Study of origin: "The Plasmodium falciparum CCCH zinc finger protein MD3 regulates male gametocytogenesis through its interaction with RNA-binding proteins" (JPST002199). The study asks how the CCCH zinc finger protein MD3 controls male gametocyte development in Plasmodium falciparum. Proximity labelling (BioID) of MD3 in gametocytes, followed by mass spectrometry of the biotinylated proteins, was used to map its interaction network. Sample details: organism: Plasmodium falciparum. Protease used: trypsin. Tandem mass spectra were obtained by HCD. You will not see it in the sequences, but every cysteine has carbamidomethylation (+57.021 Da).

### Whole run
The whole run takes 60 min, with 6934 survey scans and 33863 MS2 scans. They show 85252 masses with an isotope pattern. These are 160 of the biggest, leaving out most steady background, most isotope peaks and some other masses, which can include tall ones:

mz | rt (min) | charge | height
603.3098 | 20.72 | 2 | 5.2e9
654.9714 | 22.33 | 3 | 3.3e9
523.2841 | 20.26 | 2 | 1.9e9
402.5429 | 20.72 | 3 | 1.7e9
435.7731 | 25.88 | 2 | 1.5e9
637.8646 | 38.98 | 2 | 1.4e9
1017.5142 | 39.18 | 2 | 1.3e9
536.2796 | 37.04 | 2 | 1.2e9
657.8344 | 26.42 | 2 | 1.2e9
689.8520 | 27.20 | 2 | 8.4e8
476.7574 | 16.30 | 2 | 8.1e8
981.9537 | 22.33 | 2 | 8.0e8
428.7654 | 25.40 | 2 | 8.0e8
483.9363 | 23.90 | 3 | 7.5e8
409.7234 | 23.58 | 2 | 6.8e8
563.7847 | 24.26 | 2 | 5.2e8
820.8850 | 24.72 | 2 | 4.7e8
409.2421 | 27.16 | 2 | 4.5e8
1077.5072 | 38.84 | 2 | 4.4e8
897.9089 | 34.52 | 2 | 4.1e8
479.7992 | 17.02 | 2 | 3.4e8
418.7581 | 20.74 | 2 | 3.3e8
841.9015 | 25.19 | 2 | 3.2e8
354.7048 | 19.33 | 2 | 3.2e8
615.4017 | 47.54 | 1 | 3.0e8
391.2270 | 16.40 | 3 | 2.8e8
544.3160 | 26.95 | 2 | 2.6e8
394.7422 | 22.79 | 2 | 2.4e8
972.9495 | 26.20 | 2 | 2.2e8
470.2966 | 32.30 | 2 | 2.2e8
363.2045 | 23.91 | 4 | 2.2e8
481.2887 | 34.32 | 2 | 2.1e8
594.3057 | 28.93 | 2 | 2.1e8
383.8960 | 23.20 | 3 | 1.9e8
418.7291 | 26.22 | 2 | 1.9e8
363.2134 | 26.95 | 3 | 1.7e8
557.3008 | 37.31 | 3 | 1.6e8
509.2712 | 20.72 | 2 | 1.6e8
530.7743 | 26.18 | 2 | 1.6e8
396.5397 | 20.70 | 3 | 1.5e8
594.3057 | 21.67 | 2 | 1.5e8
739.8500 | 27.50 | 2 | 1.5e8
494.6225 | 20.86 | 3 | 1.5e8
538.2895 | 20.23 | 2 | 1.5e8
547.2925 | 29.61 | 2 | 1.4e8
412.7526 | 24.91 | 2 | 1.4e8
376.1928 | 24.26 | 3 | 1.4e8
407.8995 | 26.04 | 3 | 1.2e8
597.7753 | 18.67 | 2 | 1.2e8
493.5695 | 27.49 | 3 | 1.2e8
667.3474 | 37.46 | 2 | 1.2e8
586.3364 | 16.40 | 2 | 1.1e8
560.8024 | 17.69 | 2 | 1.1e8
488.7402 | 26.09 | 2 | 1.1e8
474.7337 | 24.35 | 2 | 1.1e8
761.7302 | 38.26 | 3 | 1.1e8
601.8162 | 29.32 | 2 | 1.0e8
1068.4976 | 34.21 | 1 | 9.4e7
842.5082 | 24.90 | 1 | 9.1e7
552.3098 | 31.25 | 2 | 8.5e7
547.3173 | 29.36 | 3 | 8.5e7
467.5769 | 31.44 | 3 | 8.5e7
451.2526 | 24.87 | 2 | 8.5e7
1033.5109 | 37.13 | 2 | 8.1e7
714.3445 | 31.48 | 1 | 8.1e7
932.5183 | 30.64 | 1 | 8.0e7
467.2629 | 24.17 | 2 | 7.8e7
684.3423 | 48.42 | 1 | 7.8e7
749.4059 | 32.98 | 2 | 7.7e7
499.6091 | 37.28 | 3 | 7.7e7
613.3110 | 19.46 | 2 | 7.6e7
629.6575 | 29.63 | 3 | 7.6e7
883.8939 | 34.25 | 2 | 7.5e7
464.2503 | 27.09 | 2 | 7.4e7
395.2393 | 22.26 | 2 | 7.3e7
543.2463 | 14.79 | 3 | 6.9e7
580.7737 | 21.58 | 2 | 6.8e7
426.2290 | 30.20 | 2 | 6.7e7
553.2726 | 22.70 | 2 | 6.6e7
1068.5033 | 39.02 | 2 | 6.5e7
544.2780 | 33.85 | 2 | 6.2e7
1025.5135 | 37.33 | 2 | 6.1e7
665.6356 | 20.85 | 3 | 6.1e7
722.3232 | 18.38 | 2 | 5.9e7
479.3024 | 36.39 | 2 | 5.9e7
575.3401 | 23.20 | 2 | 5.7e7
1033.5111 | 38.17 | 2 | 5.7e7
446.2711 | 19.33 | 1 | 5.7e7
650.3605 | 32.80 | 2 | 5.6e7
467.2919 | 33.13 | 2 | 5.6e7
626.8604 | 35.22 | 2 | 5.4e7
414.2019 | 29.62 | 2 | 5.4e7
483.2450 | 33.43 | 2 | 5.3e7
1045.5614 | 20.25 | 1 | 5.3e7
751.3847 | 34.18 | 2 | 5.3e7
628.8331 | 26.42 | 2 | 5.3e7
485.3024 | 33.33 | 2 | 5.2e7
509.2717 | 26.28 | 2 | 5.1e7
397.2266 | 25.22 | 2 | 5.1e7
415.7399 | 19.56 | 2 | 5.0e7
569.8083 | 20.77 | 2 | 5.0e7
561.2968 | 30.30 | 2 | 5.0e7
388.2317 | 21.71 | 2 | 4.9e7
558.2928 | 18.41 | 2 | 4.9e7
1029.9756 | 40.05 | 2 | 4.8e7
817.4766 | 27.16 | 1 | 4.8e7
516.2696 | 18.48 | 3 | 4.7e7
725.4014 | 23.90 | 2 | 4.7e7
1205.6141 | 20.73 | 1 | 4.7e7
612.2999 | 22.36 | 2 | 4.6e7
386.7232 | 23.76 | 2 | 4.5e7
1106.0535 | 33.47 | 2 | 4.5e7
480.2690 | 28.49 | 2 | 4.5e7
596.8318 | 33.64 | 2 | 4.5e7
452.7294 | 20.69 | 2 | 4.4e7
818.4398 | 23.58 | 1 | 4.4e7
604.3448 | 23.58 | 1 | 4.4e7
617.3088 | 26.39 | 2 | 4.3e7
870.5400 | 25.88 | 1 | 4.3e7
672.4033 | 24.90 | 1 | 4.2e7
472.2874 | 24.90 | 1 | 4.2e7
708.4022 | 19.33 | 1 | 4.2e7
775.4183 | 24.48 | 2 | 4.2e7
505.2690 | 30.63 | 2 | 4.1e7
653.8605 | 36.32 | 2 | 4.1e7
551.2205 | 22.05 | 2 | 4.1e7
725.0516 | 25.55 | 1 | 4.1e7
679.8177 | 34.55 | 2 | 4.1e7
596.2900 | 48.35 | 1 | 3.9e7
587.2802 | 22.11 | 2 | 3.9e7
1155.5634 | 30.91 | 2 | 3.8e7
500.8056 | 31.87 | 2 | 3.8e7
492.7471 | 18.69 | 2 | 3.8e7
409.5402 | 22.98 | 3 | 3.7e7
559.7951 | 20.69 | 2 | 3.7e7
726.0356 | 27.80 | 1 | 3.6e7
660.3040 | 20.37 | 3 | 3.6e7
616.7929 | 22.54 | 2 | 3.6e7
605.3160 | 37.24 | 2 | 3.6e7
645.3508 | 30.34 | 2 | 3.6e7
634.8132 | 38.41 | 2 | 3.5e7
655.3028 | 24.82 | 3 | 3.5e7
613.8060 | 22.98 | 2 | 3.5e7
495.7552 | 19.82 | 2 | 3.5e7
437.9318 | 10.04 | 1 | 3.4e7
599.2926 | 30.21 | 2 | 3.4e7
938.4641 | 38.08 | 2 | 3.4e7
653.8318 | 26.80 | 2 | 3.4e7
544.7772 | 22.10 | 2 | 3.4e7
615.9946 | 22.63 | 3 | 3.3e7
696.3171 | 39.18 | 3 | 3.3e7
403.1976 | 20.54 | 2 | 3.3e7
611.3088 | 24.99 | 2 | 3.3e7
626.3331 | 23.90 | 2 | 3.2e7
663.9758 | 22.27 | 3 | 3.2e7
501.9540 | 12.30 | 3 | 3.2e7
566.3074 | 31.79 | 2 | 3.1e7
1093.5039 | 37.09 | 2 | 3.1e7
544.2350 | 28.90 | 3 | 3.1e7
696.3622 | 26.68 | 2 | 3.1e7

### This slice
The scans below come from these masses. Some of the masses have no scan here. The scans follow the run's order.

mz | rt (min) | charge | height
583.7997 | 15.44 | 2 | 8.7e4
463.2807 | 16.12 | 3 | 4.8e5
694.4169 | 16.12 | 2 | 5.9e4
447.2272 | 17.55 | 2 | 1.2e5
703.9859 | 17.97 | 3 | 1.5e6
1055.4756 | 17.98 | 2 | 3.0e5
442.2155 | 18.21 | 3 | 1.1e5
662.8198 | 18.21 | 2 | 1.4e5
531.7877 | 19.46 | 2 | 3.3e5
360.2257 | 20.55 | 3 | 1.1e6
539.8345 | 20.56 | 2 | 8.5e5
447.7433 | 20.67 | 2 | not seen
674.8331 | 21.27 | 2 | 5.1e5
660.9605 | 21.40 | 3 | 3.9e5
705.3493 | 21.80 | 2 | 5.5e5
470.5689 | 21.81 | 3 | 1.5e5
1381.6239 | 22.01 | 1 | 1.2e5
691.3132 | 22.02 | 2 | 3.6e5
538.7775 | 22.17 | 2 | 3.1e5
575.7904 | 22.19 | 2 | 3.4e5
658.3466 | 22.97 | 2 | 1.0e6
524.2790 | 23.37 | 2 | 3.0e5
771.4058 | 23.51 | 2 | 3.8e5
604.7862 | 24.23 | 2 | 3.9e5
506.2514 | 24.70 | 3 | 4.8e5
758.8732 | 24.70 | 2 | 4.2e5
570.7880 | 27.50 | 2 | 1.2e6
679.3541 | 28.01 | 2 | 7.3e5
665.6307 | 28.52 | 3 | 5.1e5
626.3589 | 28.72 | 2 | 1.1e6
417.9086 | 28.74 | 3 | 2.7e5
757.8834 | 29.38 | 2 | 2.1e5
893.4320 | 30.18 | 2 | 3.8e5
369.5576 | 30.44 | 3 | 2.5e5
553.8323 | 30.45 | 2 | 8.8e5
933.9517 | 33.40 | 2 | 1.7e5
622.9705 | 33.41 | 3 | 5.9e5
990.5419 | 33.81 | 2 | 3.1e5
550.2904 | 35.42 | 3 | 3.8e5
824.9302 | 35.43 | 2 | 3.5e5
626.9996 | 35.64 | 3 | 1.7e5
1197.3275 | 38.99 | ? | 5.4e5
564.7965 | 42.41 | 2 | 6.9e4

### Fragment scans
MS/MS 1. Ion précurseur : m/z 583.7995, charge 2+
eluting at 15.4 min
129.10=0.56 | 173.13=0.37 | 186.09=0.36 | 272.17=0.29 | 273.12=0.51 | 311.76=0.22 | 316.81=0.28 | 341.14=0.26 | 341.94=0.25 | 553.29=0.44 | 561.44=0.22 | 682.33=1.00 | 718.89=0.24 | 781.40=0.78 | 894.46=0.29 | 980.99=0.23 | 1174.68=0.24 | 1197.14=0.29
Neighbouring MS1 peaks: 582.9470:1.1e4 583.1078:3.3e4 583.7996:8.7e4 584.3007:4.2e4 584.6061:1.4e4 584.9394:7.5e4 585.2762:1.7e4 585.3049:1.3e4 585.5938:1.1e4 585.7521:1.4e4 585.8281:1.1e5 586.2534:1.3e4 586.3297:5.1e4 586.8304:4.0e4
Likeliest peptide: ANSLVESGHPR
Confidence: 0.99
Marked peaks:
y2	272.17
y5	553.29
y6	682.33
y7	781.40
b2	186.09
b3	273.12

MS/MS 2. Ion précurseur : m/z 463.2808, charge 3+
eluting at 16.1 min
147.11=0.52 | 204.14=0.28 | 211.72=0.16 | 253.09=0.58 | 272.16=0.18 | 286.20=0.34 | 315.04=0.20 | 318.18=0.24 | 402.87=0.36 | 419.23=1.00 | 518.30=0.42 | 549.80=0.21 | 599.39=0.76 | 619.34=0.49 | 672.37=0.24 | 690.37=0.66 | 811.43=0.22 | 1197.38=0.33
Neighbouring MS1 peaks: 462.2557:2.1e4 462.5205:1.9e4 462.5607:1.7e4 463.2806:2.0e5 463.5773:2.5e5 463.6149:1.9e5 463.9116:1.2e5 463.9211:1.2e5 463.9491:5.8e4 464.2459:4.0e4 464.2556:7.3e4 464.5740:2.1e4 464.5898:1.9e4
Likeliest peptide: KKTAVAVATVTNGK
Confidence: 0.99
Marked peaks:
y1	147.11
y2	204.14
y3	318.18
y4	419.23
y5	518.30
y6	619.34
y7	690.37
b6	599.39
y7-H2O	672.37
internal TAV	272.16

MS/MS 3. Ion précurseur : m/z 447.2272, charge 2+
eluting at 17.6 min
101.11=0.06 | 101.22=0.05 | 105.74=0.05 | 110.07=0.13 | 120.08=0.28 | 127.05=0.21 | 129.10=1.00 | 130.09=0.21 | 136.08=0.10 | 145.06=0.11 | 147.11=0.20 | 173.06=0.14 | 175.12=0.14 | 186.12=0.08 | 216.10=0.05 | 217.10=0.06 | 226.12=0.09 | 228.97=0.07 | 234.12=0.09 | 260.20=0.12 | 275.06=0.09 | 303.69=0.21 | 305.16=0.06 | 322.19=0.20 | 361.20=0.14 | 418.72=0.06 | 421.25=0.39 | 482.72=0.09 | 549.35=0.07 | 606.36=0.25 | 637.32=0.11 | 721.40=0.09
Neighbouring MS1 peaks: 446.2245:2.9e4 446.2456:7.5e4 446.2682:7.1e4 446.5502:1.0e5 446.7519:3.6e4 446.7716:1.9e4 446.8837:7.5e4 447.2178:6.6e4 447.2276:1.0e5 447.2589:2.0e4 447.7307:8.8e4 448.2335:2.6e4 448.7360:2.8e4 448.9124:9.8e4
Likeliest peptide: GDDGKVFR
Confidence: 0.99
Marked peaks:
y1	175.12
y2	322.19
y3	421.25
y4	549.35
y5	606.36
y5(2+)	303.69
y6	721.40
y6(2+)	361.20
y7(2+)	418.72
b2	173.06
y2-NH3	305.16
a2	145.06
internal GK	186.12
K immonium	101.11
F immonium	120.08

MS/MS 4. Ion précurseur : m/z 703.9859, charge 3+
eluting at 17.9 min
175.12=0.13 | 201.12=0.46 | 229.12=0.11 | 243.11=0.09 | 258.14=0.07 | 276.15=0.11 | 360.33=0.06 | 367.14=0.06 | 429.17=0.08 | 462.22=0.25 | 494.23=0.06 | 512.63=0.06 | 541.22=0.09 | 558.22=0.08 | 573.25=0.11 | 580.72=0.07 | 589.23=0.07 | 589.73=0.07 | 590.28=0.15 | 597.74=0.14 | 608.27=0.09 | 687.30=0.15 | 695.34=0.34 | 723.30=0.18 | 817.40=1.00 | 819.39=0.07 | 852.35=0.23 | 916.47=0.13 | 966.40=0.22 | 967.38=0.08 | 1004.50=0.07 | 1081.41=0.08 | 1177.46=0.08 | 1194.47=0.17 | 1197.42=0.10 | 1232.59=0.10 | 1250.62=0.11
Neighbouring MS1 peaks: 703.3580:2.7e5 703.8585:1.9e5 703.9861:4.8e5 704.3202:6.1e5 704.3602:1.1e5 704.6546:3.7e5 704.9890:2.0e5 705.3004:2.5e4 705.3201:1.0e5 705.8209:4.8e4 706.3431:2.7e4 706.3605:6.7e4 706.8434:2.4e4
Likeliest peptide: DIQHNDENNNVINQGEEK
Confidence: 0.99
Marked peaks:
y2	276.15
y4	462.22
y5	590.28
y7	817.40
y8	916.47
b2	229.12
b4	494.23
b5	608.27
b6	723.30
b7	852.35
b8	966.40
b10	1194.47
b10(2+)	597.74
y2-H2O	258.14
y5-NH3	573.25
y6-NH3	687.30
b10-NH3	1177.46
b10-NH3(2+)	589.23
a2	201.12
internal NQ	243.11
internal NQGE	429.17
b10-NH3(2+) isotope	589.73

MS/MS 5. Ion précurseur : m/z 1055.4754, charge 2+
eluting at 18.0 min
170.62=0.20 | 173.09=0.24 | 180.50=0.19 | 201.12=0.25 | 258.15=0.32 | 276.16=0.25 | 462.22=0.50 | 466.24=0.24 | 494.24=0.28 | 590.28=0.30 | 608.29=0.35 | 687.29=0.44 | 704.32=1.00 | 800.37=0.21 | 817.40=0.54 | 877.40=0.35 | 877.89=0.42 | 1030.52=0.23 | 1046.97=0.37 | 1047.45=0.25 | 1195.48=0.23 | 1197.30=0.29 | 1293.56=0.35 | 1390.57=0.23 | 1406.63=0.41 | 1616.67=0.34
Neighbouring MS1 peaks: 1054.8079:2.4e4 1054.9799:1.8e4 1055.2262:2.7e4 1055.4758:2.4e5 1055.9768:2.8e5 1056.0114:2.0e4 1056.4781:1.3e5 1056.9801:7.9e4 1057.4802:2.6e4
The same neutral mass as scan 4, in a different charge state and at about the same time. Shared peaks include scan 4's b4, y2, y4, y5 and y7.
Likeliest peptide: DIQHNDENNNVINQGEEK
Confidence: 0.99
Marked peaks:
y2	276.16
y4	462.22
y5	590.28
y6	704.32
y7	817.40
y9	1030.52
y15(2+)	877.40
b4	494.24
b5	608.29
b11	1293.56
b12	1406.63
y2-H2O	258.15
y6-NH3	687.29
y7-NH3	800.37
a2	201.12
a4	466.24
p-NH3(2+)	1046.97

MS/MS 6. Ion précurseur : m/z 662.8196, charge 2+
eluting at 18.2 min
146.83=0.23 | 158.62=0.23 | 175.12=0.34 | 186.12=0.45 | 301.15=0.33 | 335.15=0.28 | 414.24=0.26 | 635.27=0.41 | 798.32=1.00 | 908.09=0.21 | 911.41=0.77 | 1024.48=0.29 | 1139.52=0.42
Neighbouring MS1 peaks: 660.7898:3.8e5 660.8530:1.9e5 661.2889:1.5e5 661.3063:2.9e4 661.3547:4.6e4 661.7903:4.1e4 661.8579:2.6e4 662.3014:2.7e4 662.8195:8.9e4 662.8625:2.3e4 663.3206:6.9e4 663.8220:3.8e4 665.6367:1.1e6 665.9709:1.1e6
Likeliest peptide: GKDIIYGNECR
Confidence: 0.99
Marked peaks:
y1	175.12
y2	335.15
y5	635.27
y6	798.32
y7	911.41
y8	1024.48
y9	1139.52
b2	186.12
b3	301.15
b4	414.24

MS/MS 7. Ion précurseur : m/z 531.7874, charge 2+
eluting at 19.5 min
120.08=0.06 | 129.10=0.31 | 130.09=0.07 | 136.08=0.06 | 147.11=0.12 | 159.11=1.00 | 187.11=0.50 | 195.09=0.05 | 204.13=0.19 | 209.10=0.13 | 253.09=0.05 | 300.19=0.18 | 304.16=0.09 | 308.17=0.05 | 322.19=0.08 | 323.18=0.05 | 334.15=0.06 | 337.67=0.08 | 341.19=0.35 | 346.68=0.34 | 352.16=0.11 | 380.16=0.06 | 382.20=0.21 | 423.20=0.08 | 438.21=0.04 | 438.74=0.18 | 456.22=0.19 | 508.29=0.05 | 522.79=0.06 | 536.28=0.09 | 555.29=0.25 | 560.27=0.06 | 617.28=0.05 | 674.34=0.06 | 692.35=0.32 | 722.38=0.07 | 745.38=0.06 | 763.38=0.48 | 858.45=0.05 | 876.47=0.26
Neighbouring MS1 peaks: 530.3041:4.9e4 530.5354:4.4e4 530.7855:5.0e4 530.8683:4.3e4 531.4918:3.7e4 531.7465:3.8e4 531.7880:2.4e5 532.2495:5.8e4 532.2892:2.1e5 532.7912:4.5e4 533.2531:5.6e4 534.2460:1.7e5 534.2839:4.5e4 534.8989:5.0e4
Likeliest peptide: VSLAVTDTEK
Confidence: 0.90
Marked peaks:
y1	147.11
y6	692.35
y6(2+)	346.68
y7	763.38
y7(2+)	382.20
y8	876.47
y8(2+)	438.74
b2	187.11
b3	300.19
y1-H2O	129.10
y1-NH3	130.09
y6-H2O	674.34
y6-H2O(2+)	337.67
y7-H2O	745.38
y8-H2O	858.45
a2	159.11
p-H2O(2+)	522.79

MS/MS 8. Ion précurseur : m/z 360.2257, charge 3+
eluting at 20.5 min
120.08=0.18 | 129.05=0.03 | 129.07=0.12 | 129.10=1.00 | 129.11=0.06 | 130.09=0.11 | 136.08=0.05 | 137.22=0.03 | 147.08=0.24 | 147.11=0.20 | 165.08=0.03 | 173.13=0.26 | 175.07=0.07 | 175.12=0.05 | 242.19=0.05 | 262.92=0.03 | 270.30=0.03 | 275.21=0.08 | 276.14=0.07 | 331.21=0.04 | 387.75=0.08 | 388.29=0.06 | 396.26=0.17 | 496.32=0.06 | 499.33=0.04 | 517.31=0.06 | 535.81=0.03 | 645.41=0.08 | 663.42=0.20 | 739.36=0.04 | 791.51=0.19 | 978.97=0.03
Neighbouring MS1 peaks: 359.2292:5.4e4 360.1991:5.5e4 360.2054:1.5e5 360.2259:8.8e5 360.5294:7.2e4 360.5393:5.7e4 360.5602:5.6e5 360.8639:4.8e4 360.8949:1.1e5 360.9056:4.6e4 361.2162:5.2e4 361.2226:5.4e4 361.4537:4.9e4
Likeliest peptide: SSIKFQLKK
Confidence: 0.99
Marked peaks:
y1	147.11
y2	275.21
y3	388.29
y5	663.42
y6	791.51
y6(2+)	396.26
y8(2+)	496.32
y8(3+)	331.21
b2	175.07
y1-H2O	129.10
y1-NH3	130.09
y4-NH3	499.33
y6-NH3(2+)	387.75
a2	147.08
internal IK	242.19
internal FQ	276.14
F immonium	120.08

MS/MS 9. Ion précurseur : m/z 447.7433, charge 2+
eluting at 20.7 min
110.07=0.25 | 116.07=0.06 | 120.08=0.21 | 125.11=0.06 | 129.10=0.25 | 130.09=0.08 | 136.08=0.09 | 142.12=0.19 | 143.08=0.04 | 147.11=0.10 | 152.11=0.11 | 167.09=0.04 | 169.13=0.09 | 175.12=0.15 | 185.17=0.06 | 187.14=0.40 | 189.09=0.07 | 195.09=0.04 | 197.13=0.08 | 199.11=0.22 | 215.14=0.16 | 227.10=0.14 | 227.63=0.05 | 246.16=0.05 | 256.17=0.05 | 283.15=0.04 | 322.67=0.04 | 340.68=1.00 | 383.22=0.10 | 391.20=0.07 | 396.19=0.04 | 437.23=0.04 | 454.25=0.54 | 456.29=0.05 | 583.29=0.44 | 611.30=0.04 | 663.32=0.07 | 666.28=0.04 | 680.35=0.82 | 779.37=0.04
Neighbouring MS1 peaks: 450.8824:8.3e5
Likeliest peptide: LTPEAHAR
Confidence: 0.99
Marked peaks:
y1	175.12
y2	246.16
y3	383.22
y4	454.25
y4(2+)	227.63
y5	583.29
y6	680.35
y6(2+)	340.68
y7(2+)	391.20
b2	215.14
y4-NH3	437.23
y5-H2O(2+)	283.15
y6-NH3	663.32
b2-H2O	197.13
a2	187.14
internal TP	199.11
internal PE	227.10
H immonium	110.07

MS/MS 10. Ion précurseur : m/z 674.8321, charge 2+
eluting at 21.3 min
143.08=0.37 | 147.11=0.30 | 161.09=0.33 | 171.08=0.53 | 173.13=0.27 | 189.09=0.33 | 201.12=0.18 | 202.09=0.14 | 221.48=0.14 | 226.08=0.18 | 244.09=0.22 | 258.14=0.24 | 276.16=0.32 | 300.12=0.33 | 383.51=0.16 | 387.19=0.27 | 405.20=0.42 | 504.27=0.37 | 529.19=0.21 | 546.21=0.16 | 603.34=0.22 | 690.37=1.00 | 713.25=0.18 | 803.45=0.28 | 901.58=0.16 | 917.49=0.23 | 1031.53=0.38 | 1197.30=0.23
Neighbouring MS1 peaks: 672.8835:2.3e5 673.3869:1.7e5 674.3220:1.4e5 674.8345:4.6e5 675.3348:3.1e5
Likeliest peptide: STENNISVVEEK
Confidence: 0.99
Marked peaks:
y1	147.11
y2	276.16
y3	405.20
y4	504.27
y5	603.34
y6	690.37
y7	803.45
y8	917.49
y9	1031.53
b2	189.09
b5	546.21
y2-H2O	258.14
y3-H2O	387.19
b2-H2O	171.08
b3-H2O	300.12
b5-NH3	529.19
a2	161.09
internal IS-CO	173.13
internal IS	201.12
internal EN-H2O	226.08
internal EN	244.09

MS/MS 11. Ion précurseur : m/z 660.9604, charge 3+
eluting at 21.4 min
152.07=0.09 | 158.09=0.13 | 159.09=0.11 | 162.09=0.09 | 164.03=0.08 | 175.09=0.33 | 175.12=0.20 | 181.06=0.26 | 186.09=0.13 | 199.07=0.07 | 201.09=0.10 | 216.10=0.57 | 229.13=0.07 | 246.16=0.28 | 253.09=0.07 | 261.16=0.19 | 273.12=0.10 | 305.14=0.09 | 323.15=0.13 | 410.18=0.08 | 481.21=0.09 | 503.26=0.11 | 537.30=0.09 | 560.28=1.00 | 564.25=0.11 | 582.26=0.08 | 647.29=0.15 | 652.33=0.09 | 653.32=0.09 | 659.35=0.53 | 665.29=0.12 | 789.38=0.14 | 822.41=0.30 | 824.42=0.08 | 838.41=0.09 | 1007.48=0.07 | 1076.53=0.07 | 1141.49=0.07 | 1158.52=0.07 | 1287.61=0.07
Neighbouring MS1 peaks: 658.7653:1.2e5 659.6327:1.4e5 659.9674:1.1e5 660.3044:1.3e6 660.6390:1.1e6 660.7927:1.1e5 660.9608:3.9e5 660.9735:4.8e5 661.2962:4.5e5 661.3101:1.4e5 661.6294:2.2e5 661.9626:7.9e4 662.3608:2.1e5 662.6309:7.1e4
Likeliest peptide: SQMDSQNNSSIHDYINK
Confidence: 0.90
Marked peaks:
y2	261.16
y4	537.30
y5	652.33
y9	1076.53
b2	216.10
y11-NH3	1287.61
b2-NH3	199.07

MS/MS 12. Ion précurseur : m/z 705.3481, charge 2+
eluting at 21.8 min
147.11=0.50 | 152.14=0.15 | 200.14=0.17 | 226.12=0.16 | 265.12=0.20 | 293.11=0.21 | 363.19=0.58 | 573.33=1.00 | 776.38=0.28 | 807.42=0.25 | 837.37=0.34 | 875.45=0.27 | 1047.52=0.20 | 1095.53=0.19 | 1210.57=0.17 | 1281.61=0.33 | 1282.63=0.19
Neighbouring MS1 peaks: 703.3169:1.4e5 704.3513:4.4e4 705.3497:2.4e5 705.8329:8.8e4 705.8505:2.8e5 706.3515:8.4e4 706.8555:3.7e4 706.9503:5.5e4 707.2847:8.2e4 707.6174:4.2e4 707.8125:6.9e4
Likeliest peptide: KADNSSSFPLSEK
Confidence: 0.99
Marked peaks:
y1	147.11
y3	363.19
y5	573.33
y7	807.42
y10	1095.53
y11	1210.57
y12	1281.61
b2	200.14
b8	837.37
b10	1047.52

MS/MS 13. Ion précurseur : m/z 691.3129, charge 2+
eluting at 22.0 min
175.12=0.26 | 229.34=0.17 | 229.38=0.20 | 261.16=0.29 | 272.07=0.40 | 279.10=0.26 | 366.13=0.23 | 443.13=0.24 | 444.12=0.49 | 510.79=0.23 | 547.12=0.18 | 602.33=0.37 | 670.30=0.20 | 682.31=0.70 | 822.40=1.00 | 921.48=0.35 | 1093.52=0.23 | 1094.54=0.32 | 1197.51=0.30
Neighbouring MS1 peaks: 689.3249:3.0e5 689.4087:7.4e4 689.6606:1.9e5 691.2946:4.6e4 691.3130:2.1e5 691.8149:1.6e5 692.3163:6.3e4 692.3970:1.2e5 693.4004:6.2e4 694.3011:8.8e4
Likeliest peptide: QCGDVGYANIER
Confidence: 0.90
Marked peaks:
y1	175.12
y5	602.33
y7	822.40
y8	921.48
y10	1093.52
b2-NH3	272.07
b4-H2O	443.13
b4-NH3	444.12
p-H2O(2+)	682.31

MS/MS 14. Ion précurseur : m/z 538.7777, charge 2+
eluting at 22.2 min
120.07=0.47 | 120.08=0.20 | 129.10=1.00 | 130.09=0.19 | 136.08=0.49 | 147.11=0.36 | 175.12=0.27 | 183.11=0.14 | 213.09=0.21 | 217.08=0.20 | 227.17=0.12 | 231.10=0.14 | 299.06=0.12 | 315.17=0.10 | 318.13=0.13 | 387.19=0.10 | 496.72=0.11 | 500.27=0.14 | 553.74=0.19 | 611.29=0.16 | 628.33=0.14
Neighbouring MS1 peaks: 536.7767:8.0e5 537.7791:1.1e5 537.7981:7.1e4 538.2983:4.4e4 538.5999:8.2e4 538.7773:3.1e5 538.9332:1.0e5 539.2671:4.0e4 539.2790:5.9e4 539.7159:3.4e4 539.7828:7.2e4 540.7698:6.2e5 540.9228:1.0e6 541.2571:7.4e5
Likeliest peptide: KEELQISET
Confidence: 0.90
Marked peaks:
y1	120.07
b3	387.19
b4	500.27
b5	628.33
y2-H2O	231.10
y3-H2O	318.13

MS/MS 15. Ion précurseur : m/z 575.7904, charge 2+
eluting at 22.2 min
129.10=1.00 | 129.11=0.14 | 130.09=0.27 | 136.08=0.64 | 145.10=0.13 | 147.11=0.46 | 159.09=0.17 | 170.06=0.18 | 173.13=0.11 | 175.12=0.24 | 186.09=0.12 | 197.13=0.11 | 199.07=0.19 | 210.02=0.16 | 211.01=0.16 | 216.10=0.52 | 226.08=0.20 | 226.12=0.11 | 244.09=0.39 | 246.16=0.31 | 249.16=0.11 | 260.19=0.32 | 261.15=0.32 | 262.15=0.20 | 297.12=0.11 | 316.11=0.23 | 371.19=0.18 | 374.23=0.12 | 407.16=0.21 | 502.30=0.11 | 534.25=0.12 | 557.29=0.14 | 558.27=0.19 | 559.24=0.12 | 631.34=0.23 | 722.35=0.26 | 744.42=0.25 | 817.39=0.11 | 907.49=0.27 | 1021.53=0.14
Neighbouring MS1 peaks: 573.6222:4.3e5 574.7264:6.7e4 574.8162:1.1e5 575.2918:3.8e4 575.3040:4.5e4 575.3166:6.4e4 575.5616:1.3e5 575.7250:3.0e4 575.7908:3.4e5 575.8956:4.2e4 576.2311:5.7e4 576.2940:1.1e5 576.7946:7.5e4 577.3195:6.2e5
Likeliest peptide: NEYIEQINK
Confidence: 0.99
Marked peaks:
y1	147.11
y2	261.15
y3	374.23
y4	502.30
y5	631.34
y6	744.42
y7	907.49
b2	244.09
b3	407.16
y1-H2O	129.10
y1-NH3	130.09
b2-H2O	226.08
a2	216.10
internal IEQ	371.19
internal YIEQ	534.25
Y immonium	136.08

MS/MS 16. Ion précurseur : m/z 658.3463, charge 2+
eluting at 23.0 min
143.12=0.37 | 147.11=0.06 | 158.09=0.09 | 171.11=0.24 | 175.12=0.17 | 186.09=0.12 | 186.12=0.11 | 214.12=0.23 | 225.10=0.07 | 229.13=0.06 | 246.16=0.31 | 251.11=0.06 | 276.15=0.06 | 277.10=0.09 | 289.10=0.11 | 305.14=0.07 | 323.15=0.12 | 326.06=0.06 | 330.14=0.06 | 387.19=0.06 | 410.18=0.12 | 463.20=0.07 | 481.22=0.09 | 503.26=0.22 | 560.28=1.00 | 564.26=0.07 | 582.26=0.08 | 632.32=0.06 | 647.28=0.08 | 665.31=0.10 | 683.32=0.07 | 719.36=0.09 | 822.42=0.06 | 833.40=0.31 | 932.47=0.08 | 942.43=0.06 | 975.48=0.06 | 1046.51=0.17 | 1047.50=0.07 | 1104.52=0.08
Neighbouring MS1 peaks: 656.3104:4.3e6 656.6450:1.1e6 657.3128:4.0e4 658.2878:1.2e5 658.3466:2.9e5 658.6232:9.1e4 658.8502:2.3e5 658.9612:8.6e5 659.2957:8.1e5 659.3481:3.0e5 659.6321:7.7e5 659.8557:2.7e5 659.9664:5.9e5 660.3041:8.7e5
Likeliest peptide: GIVNVNSQVEEK
Confidence: 0.99
Marked peaks:
y1	147.11
y2	276.15
y5	632.32
y6	719.36
y7	833.40
y8	932.47
y9	1046.51
b2	171.11
y3-H2O	387.19
a2	143.12
internal NSQ	330.14

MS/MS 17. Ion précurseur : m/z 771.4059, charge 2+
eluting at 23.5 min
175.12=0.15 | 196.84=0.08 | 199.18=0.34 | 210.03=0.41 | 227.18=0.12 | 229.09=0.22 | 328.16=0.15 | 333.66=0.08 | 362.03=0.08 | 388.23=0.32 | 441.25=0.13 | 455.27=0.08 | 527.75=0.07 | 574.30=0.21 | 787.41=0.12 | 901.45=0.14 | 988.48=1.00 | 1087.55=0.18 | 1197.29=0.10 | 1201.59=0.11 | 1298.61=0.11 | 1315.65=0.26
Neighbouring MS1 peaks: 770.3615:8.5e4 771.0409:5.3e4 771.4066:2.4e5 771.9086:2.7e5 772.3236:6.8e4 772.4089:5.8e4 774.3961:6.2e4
Likeliest peptide: IINNVSNNVADNVR
Confidence: 0.99
Marked peaks:
y1	175.12
y3	388.23
y5	574.30
y7	787.41
y8	901.45
y9	988.48
y10	1087.55
y11	1201.59
y12	1315.65
b2	227.18
b4	455.27
y12-NH3	1298.61
a2	199.18
internal NN	229.09
internal NNV	328.16
internal INNV	441.25

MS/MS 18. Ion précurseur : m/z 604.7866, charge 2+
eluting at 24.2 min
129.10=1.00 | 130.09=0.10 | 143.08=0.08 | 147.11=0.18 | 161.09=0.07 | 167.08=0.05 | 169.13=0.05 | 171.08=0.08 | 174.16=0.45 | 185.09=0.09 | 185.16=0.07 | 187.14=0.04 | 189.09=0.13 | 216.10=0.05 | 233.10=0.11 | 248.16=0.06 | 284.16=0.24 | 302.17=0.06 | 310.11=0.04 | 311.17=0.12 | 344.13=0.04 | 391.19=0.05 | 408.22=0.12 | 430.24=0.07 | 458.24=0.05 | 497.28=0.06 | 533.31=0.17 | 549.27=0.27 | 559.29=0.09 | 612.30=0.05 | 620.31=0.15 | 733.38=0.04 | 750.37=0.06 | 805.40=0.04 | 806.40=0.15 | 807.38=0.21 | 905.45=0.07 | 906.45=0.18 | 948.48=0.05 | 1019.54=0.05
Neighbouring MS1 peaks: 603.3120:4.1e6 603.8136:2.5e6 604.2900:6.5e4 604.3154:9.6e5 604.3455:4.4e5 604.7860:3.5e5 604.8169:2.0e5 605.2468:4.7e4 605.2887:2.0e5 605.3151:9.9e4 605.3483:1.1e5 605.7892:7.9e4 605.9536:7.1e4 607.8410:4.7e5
Likeliest peptide: EMTNLAPSSMK
Confidence: 0.99
Marked peaks:
y1	147.11
y5	549.27
y6	620.31
y7	733.38
y9	948.48
y1-H2O	129.10
y1-NH3	130.09
b3-H2O	344.13
a2	233.10

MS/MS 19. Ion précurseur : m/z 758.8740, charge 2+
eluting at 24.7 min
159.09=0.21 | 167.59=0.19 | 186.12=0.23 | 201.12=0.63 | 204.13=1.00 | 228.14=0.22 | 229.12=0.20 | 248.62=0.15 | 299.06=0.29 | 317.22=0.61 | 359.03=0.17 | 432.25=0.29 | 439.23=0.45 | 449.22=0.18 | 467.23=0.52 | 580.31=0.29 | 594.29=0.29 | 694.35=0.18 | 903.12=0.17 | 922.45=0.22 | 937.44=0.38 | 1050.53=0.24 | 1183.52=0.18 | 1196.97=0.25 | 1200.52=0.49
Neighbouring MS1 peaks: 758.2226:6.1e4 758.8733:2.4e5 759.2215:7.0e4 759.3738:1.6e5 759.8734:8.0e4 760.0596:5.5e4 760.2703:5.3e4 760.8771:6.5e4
Likeliest peptide: DITHINNNYDIGK
Confidence: 0.99
Marked peaks:
y2	204.13
y3	317.22
y4	432.25
y8	937.44
y9	1050.53
y10(2+)	594.29
b2	229.12
b4	467.23
b5	580.31
b6	694.35
b8	922.45
b10	1200.52
y2-H2O	186.12
b4-H2O	449.22
b10-NH3	1183.52
a2	201.12
a4	439.23
internal IN	228.14

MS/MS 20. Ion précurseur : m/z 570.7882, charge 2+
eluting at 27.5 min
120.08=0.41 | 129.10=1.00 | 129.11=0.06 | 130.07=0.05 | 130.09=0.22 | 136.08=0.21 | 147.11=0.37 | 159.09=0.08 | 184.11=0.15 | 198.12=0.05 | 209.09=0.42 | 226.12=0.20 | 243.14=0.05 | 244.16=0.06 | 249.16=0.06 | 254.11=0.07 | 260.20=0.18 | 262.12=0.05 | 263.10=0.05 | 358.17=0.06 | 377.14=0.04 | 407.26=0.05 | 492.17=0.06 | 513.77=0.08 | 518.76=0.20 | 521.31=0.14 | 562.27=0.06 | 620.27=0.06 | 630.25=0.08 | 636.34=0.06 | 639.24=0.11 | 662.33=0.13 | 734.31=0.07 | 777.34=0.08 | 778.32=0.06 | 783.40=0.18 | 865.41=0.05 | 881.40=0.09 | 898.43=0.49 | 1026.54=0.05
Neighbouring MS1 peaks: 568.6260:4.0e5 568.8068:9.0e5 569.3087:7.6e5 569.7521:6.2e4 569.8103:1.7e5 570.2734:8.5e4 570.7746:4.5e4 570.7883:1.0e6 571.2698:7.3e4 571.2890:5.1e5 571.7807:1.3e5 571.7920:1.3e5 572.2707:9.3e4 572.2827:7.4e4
Likeliest peptide: NKDFDNFLK
Confidence: 0.99
Marked peaks:
y1	147.11
y2	260.20
y3	407.26
y4	521.31
y5	636.34
y6	783.40
y7	898.43
y8	1026.54
y8(2+)	513.77
b2	243.14
b3	358.17
b5	620.27
b6	734.31
y1-H2O	129.10
y1-NH3	130.09
y7-NH3	881.40
b2-NH3	226.12
p-NH3(2+)	562.27
internal NF	262.12
internal DF	263.10
internal FDN	377.14
internal DFDN	492.17
F immonium	120.08

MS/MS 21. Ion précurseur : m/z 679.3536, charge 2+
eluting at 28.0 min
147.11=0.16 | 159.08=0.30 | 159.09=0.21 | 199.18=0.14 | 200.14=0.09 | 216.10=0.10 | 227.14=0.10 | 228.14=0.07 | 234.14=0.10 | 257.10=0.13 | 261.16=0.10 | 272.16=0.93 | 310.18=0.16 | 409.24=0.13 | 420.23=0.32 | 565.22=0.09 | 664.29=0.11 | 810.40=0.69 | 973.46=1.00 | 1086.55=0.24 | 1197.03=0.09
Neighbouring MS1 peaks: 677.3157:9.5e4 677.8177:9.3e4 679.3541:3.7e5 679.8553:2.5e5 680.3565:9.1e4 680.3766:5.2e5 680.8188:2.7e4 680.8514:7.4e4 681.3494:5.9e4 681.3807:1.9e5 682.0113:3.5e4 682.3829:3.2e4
Likeliest peptide: TGLIYGSQEVYK
Confidence: 0.99
Marked peaks:
y1	147.11
y2	310.18
y3	409.24
y7	810.40
y8	973.46
y9	1086.55
b2	159.08
b3	272.16

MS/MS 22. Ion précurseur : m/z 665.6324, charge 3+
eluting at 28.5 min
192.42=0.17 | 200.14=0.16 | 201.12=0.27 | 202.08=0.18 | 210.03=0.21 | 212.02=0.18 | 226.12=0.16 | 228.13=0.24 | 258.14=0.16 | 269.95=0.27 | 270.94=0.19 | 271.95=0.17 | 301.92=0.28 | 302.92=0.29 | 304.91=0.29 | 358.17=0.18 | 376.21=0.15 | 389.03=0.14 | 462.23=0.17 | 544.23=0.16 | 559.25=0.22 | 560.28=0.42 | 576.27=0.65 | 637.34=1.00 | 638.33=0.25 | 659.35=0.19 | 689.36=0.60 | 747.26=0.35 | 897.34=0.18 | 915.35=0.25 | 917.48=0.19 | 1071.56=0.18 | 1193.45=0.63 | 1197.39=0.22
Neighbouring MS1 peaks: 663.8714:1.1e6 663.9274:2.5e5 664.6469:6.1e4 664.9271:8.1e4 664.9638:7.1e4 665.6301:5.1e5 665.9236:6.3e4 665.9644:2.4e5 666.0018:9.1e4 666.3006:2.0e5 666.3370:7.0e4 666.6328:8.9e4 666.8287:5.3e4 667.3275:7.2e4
Likeliest peptide: SDMIHDDTYDIINSNNK
Confidence: 0.90
Marked peaks:
y4	462.23
y5	576.27
y6	689.36
y8	917.48
b8	915.35
b10	1193.45
y3-NH3	358.17
y5-NH3	559.25
b8-H2O	897.34

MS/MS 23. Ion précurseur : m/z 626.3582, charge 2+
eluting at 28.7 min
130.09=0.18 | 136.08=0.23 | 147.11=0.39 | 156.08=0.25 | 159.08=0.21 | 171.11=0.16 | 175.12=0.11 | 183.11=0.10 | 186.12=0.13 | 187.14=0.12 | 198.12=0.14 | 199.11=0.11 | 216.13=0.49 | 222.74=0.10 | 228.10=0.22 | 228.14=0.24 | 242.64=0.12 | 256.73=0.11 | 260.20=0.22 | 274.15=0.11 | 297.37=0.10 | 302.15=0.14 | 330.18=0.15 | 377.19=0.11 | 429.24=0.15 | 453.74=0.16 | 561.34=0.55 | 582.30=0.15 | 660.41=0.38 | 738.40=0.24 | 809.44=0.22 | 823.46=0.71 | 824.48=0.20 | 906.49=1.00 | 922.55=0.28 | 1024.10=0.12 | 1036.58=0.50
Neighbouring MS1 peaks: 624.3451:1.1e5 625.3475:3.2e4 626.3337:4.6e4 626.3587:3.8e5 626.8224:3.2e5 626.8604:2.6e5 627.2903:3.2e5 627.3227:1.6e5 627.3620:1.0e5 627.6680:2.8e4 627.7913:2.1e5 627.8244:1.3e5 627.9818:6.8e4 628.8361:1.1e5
Likeliest peptide: SKNVYVGPFIK
Confidence: 0.99
Marked peaks:
y1	147.11
y2	260.20
y5	561.34
y6	660.41
y7	823.46
y8	922.55
y9	1036.58
b2	216.13
b3	330.18
y1-NH3	130.09
b2-H2O	198.12
b2-NH3	199.11
internal NVY	377.19
Y immonium	136.08

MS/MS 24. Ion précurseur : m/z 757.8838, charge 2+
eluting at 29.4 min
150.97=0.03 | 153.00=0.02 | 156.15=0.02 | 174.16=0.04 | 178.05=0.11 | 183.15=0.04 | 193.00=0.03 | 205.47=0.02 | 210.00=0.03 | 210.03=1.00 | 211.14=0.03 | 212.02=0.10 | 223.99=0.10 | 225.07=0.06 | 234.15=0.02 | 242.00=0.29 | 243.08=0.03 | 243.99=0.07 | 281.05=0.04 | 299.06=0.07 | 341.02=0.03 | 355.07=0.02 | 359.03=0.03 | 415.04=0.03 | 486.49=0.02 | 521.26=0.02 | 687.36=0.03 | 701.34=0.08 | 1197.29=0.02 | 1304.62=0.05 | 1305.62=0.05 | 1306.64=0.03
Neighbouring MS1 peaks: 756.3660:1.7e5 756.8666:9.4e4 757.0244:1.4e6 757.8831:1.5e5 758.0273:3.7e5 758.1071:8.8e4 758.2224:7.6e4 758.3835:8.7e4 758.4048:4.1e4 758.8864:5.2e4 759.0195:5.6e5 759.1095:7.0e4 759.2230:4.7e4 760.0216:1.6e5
Likeliest peptide: LPPLEETVDATDSK
Confidence: 0.70
Marked peaks:
y2	234.15
y5	521.26
y12	1304.62
y13(2+)	701.34
b2	211.14
a2	183.15
y12 isotope	1305.62

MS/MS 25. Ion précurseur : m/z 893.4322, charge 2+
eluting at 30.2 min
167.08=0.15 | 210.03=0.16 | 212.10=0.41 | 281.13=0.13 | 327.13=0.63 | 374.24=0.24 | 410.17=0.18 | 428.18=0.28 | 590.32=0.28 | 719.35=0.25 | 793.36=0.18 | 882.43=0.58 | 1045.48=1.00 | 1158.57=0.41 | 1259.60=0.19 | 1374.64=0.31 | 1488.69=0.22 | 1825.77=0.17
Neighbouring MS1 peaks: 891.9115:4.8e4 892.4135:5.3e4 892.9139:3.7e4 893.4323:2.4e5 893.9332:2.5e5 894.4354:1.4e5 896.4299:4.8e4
Likeliest peptide: ISPNDTLYYETDNIK
Confidence: 0.99
Marked peaks:
y3	374.24
y5	590.32
y6	719.35
y7	882.43
y8	1045.48
y9	1158.57
y10	1259.60
y11	1374.64
y12	1488.69
y13(2+)	793.36
internal PN	212.10
internal PND	327.13
internal PNDT	428.18

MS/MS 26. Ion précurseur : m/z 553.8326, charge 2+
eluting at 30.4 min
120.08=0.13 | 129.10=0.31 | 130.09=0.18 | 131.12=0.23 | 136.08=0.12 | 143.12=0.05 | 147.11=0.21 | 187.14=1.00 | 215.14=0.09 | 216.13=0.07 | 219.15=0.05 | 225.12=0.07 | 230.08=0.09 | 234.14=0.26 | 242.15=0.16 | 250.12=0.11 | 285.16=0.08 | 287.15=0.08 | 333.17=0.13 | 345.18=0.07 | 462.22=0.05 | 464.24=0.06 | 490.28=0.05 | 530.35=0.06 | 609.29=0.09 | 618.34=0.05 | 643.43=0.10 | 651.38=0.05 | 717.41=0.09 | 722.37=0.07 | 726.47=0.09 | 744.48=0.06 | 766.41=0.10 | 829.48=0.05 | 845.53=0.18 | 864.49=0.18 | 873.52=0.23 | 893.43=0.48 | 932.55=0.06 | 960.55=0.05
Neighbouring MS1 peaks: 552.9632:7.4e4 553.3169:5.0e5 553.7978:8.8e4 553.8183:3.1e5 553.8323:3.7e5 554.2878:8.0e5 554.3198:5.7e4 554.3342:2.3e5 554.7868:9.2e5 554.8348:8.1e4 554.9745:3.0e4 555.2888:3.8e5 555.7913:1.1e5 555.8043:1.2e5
Likeliest peptide: FRLILTESK
Confidence: 0.99
Marked peaks:
y1	147.11
y2	234.14
y4	464.24
b4	530.35
b5	643.43
b6	744.48
b7	873.52
b8	960.55
y1-H2O	129.10
y1-NH3	130.09
y2-H2O	216.13
y3-H2O	345.18
b2-NH3	287.15
b6-H2O	726.47
a7	845.53
a8	932.55
F immonium	120.08

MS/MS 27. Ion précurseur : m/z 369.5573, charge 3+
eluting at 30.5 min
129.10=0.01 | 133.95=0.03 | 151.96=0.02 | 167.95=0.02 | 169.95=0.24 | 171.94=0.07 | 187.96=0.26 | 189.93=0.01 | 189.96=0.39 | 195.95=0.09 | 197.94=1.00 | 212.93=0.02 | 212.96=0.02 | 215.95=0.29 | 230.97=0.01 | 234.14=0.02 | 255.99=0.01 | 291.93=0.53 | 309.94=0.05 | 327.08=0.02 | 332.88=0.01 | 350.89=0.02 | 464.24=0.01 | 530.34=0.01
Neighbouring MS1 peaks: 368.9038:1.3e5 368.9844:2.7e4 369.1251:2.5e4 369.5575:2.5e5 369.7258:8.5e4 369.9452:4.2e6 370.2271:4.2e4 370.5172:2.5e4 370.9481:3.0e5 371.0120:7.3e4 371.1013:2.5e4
Same neutral mass as scan 26, at another charge and at about the same time. Shared peaks include scan 26's b4, y2 and y4.
Likeliest peptide: FRLILTESK
Confidence: 0.90
Marked peaks:
y2	234.14
y4	464.24
b4	530.34
y1-H2O	129.10

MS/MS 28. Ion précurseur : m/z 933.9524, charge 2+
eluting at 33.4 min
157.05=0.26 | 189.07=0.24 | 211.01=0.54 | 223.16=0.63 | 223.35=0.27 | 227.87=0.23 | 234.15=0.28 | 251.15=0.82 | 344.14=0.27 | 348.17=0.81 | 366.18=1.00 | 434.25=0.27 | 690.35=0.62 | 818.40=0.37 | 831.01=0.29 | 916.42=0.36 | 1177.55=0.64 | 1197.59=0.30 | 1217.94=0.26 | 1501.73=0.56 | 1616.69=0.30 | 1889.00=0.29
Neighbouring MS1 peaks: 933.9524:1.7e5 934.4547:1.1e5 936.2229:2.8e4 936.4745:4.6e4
Likeliest peptide: HLDPLNPFDNENNISK
Confidence: 0.90
Marked peaks:
y2	234.15
y7	818.40
y10	1177.55
y13	1501.73
b2	251.15
b3	366.18
b6	690.35
y8-NH3	916.42
b3-H2O	348.17
a2	223.16

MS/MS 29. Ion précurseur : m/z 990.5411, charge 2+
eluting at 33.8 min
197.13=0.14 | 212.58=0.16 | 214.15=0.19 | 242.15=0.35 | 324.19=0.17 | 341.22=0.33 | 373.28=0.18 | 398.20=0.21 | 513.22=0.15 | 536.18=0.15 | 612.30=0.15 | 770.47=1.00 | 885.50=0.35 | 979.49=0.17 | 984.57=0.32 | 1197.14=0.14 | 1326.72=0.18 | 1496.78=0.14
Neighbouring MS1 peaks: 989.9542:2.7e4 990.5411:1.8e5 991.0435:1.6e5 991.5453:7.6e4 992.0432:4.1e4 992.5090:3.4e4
Likeliest peptide: QLVANQENVVDPSNVIIK
Confidence: 0.90
Marked peaks:
y3	373.28
y7	770.47
y8	885.50
y9	984.57
y12	1326.72
b2	242.15
b3	341.22
b3-NH3	324.19
b9-NH3	979.49
a2	214.15
internal PSNV	398.20

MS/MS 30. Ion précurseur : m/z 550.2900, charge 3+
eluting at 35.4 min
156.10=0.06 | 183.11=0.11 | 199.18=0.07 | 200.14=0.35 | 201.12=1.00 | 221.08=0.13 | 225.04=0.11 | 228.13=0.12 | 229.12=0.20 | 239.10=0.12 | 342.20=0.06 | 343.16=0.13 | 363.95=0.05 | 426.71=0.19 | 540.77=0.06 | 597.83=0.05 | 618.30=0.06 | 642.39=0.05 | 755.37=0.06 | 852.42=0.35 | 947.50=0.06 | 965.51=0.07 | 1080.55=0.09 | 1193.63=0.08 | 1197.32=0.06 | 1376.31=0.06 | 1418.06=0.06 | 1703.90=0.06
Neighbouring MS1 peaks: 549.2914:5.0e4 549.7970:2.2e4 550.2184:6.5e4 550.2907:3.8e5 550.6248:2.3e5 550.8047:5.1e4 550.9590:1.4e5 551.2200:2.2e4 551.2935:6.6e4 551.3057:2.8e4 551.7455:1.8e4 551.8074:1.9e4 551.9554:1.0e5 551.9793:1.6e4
Likeliest peptide: DINIIDIPHEDLNK
Confidence: 0.99
Marked peaks:
y5	618.30
y6	755.37
y7	852.42
y7(2+)	426.71
y8	965.51
y9	1080.55
y9(2+)	540.77
y10	1193.63
b2	229.12
b3	343.16
y8-H2O	947.50
a2	201.12
internal IN-CO	200.14
internal IN	228.13
internal IID	342.20

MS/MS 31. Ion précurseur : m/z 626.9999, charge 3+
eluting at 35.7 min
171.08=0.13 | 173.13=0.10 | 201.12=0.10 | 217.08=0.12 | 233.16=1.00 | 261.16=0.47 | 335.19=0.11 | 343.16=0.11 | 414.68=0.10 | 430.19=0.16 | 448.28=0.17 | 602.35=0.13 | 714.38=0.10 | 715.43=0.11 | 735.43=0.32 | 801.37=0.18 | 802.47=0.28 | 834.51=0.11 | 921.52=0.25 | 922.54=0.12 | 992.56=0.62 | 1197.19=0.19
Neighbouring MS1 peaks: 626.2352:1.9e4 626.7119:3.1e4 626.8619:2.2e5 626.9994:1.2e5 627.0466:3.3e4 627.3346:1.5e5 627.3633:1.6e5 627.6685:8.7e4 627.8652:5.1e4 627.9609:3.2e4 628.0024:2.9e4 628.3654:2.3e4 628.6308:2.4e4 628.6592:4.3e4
Likeliest peptide: TDLNKNDLYSINDIIK
Confidence: 0.90
Marked peaks:
y5	602.35
y6	715.43
y7	802.47
b2	217.08
b7	801.37
Likely interfering peptide: FLASVSTVLTSK (2+, m/z 626.86): b2 261.16, y4 448.28, y7 735.43, y9 921.52, y10 992.56

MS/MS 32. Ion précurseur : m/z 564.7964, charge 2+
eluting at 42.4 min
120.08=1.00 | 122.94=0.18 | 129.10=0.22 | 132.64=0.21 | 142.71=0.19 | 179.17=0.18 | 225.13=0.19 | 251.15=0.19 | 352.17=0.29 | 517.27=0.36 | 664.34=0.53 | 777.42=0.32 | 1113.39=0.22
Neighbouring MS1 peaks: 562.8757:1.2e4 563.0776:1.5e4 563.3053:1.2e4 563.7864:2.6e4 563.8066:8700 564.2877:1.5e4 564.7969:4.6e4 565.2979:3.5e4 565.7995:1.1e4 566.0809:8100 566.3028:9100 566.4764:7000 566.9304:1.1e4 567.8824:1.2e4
Likeliest peptide: GFFLFVEGGR
Confidence: 0.85
Marked peaks:
y5	517.27
y6	664.34
y7	777.42
b3	352.17
F immonium	120.08

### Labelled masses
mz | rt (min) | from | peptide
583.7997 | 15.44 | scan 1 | ANSLVESGHPR
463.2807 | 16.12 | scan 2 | KKTAVAVATVTNGK
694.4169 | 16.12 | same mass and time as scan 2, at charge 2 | KKTAVAVATVTNGK
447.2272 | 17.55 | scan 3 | GDDGKVFR
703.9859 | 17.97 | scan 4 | DIQHNDENNNVINQGEEK
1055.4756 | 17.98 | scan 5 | DIQHNDENNNVINQGEEK
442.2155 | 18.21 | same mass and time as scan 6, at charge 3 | GKDIIYGNECR
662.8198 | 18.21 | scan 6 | GKDIIYGNECR
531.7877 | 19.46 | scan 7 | VSLAVTDTEK
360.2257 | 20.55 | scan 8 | SSIKFQLKK
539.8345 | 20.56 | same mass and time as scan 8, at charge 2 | SSIKFQLKK
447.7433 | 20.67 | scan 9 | LTPEAHAR
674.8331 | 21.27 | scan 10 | STENNISVVEEK
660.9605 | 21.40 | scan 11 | SQMDSQNNSSIHDYINK
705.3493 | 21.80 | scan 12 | KADNSSSFPLSEK
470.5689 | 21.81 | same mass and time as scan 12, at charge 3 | KADNSSSFPLSEK
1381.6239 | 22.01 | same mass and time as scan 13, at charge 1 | QCGDVGYANIER
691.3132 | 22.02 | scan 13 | QCGDVGYANIER
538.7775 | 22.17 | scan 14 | KEELQISET
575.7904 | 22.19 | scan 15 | NEYIEQINK
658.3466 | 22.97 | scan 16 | GIVNVNSQVEEK
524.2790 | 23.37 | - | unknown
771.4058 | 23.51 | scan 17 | IINNVSNNVADNVR
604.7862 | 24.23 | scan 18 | EMTNLAPSSMK
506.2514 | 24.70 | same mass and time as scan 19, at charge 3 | DITHINNNYDIGK
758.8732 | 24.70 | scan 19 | DITHINNNYDIGK
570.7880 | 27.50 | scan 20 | NKDFDNFLK
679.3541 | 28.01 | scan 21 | TGLIYGSQEVYK
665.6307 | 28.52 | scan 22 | SDMIHDDTYDIINSNNK
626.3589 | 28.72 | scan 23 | SKNVYVGPFIK
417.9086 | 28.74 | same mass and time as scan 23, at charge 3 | SKNVYVGPFIK
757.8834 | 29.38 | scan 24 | LPPLEETVDATDSK (uncertain)
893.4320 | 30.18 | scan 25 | ISPNDTLYYETDNIK
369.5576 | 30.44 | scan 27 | FRLILTESK
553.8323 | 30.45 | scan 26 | FRLILTESK
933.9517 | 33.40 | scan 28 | HLDPLNPFDNENNISK
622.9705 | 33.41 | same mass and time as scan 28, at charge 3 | HLDPLNPFDNENNISK
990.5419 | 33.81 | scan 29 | QLVANQENVVDPSNVIIK
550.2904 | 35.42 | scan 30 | DINIIDIPHEDLNK
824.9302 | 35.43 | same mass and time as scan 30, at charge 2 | DINIIDIPHEDLNK
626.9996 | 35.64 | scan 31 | TDLNKNDLYSINDIIK
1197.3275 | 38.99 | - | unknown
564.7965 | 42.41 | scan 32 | GFFLFVEGGR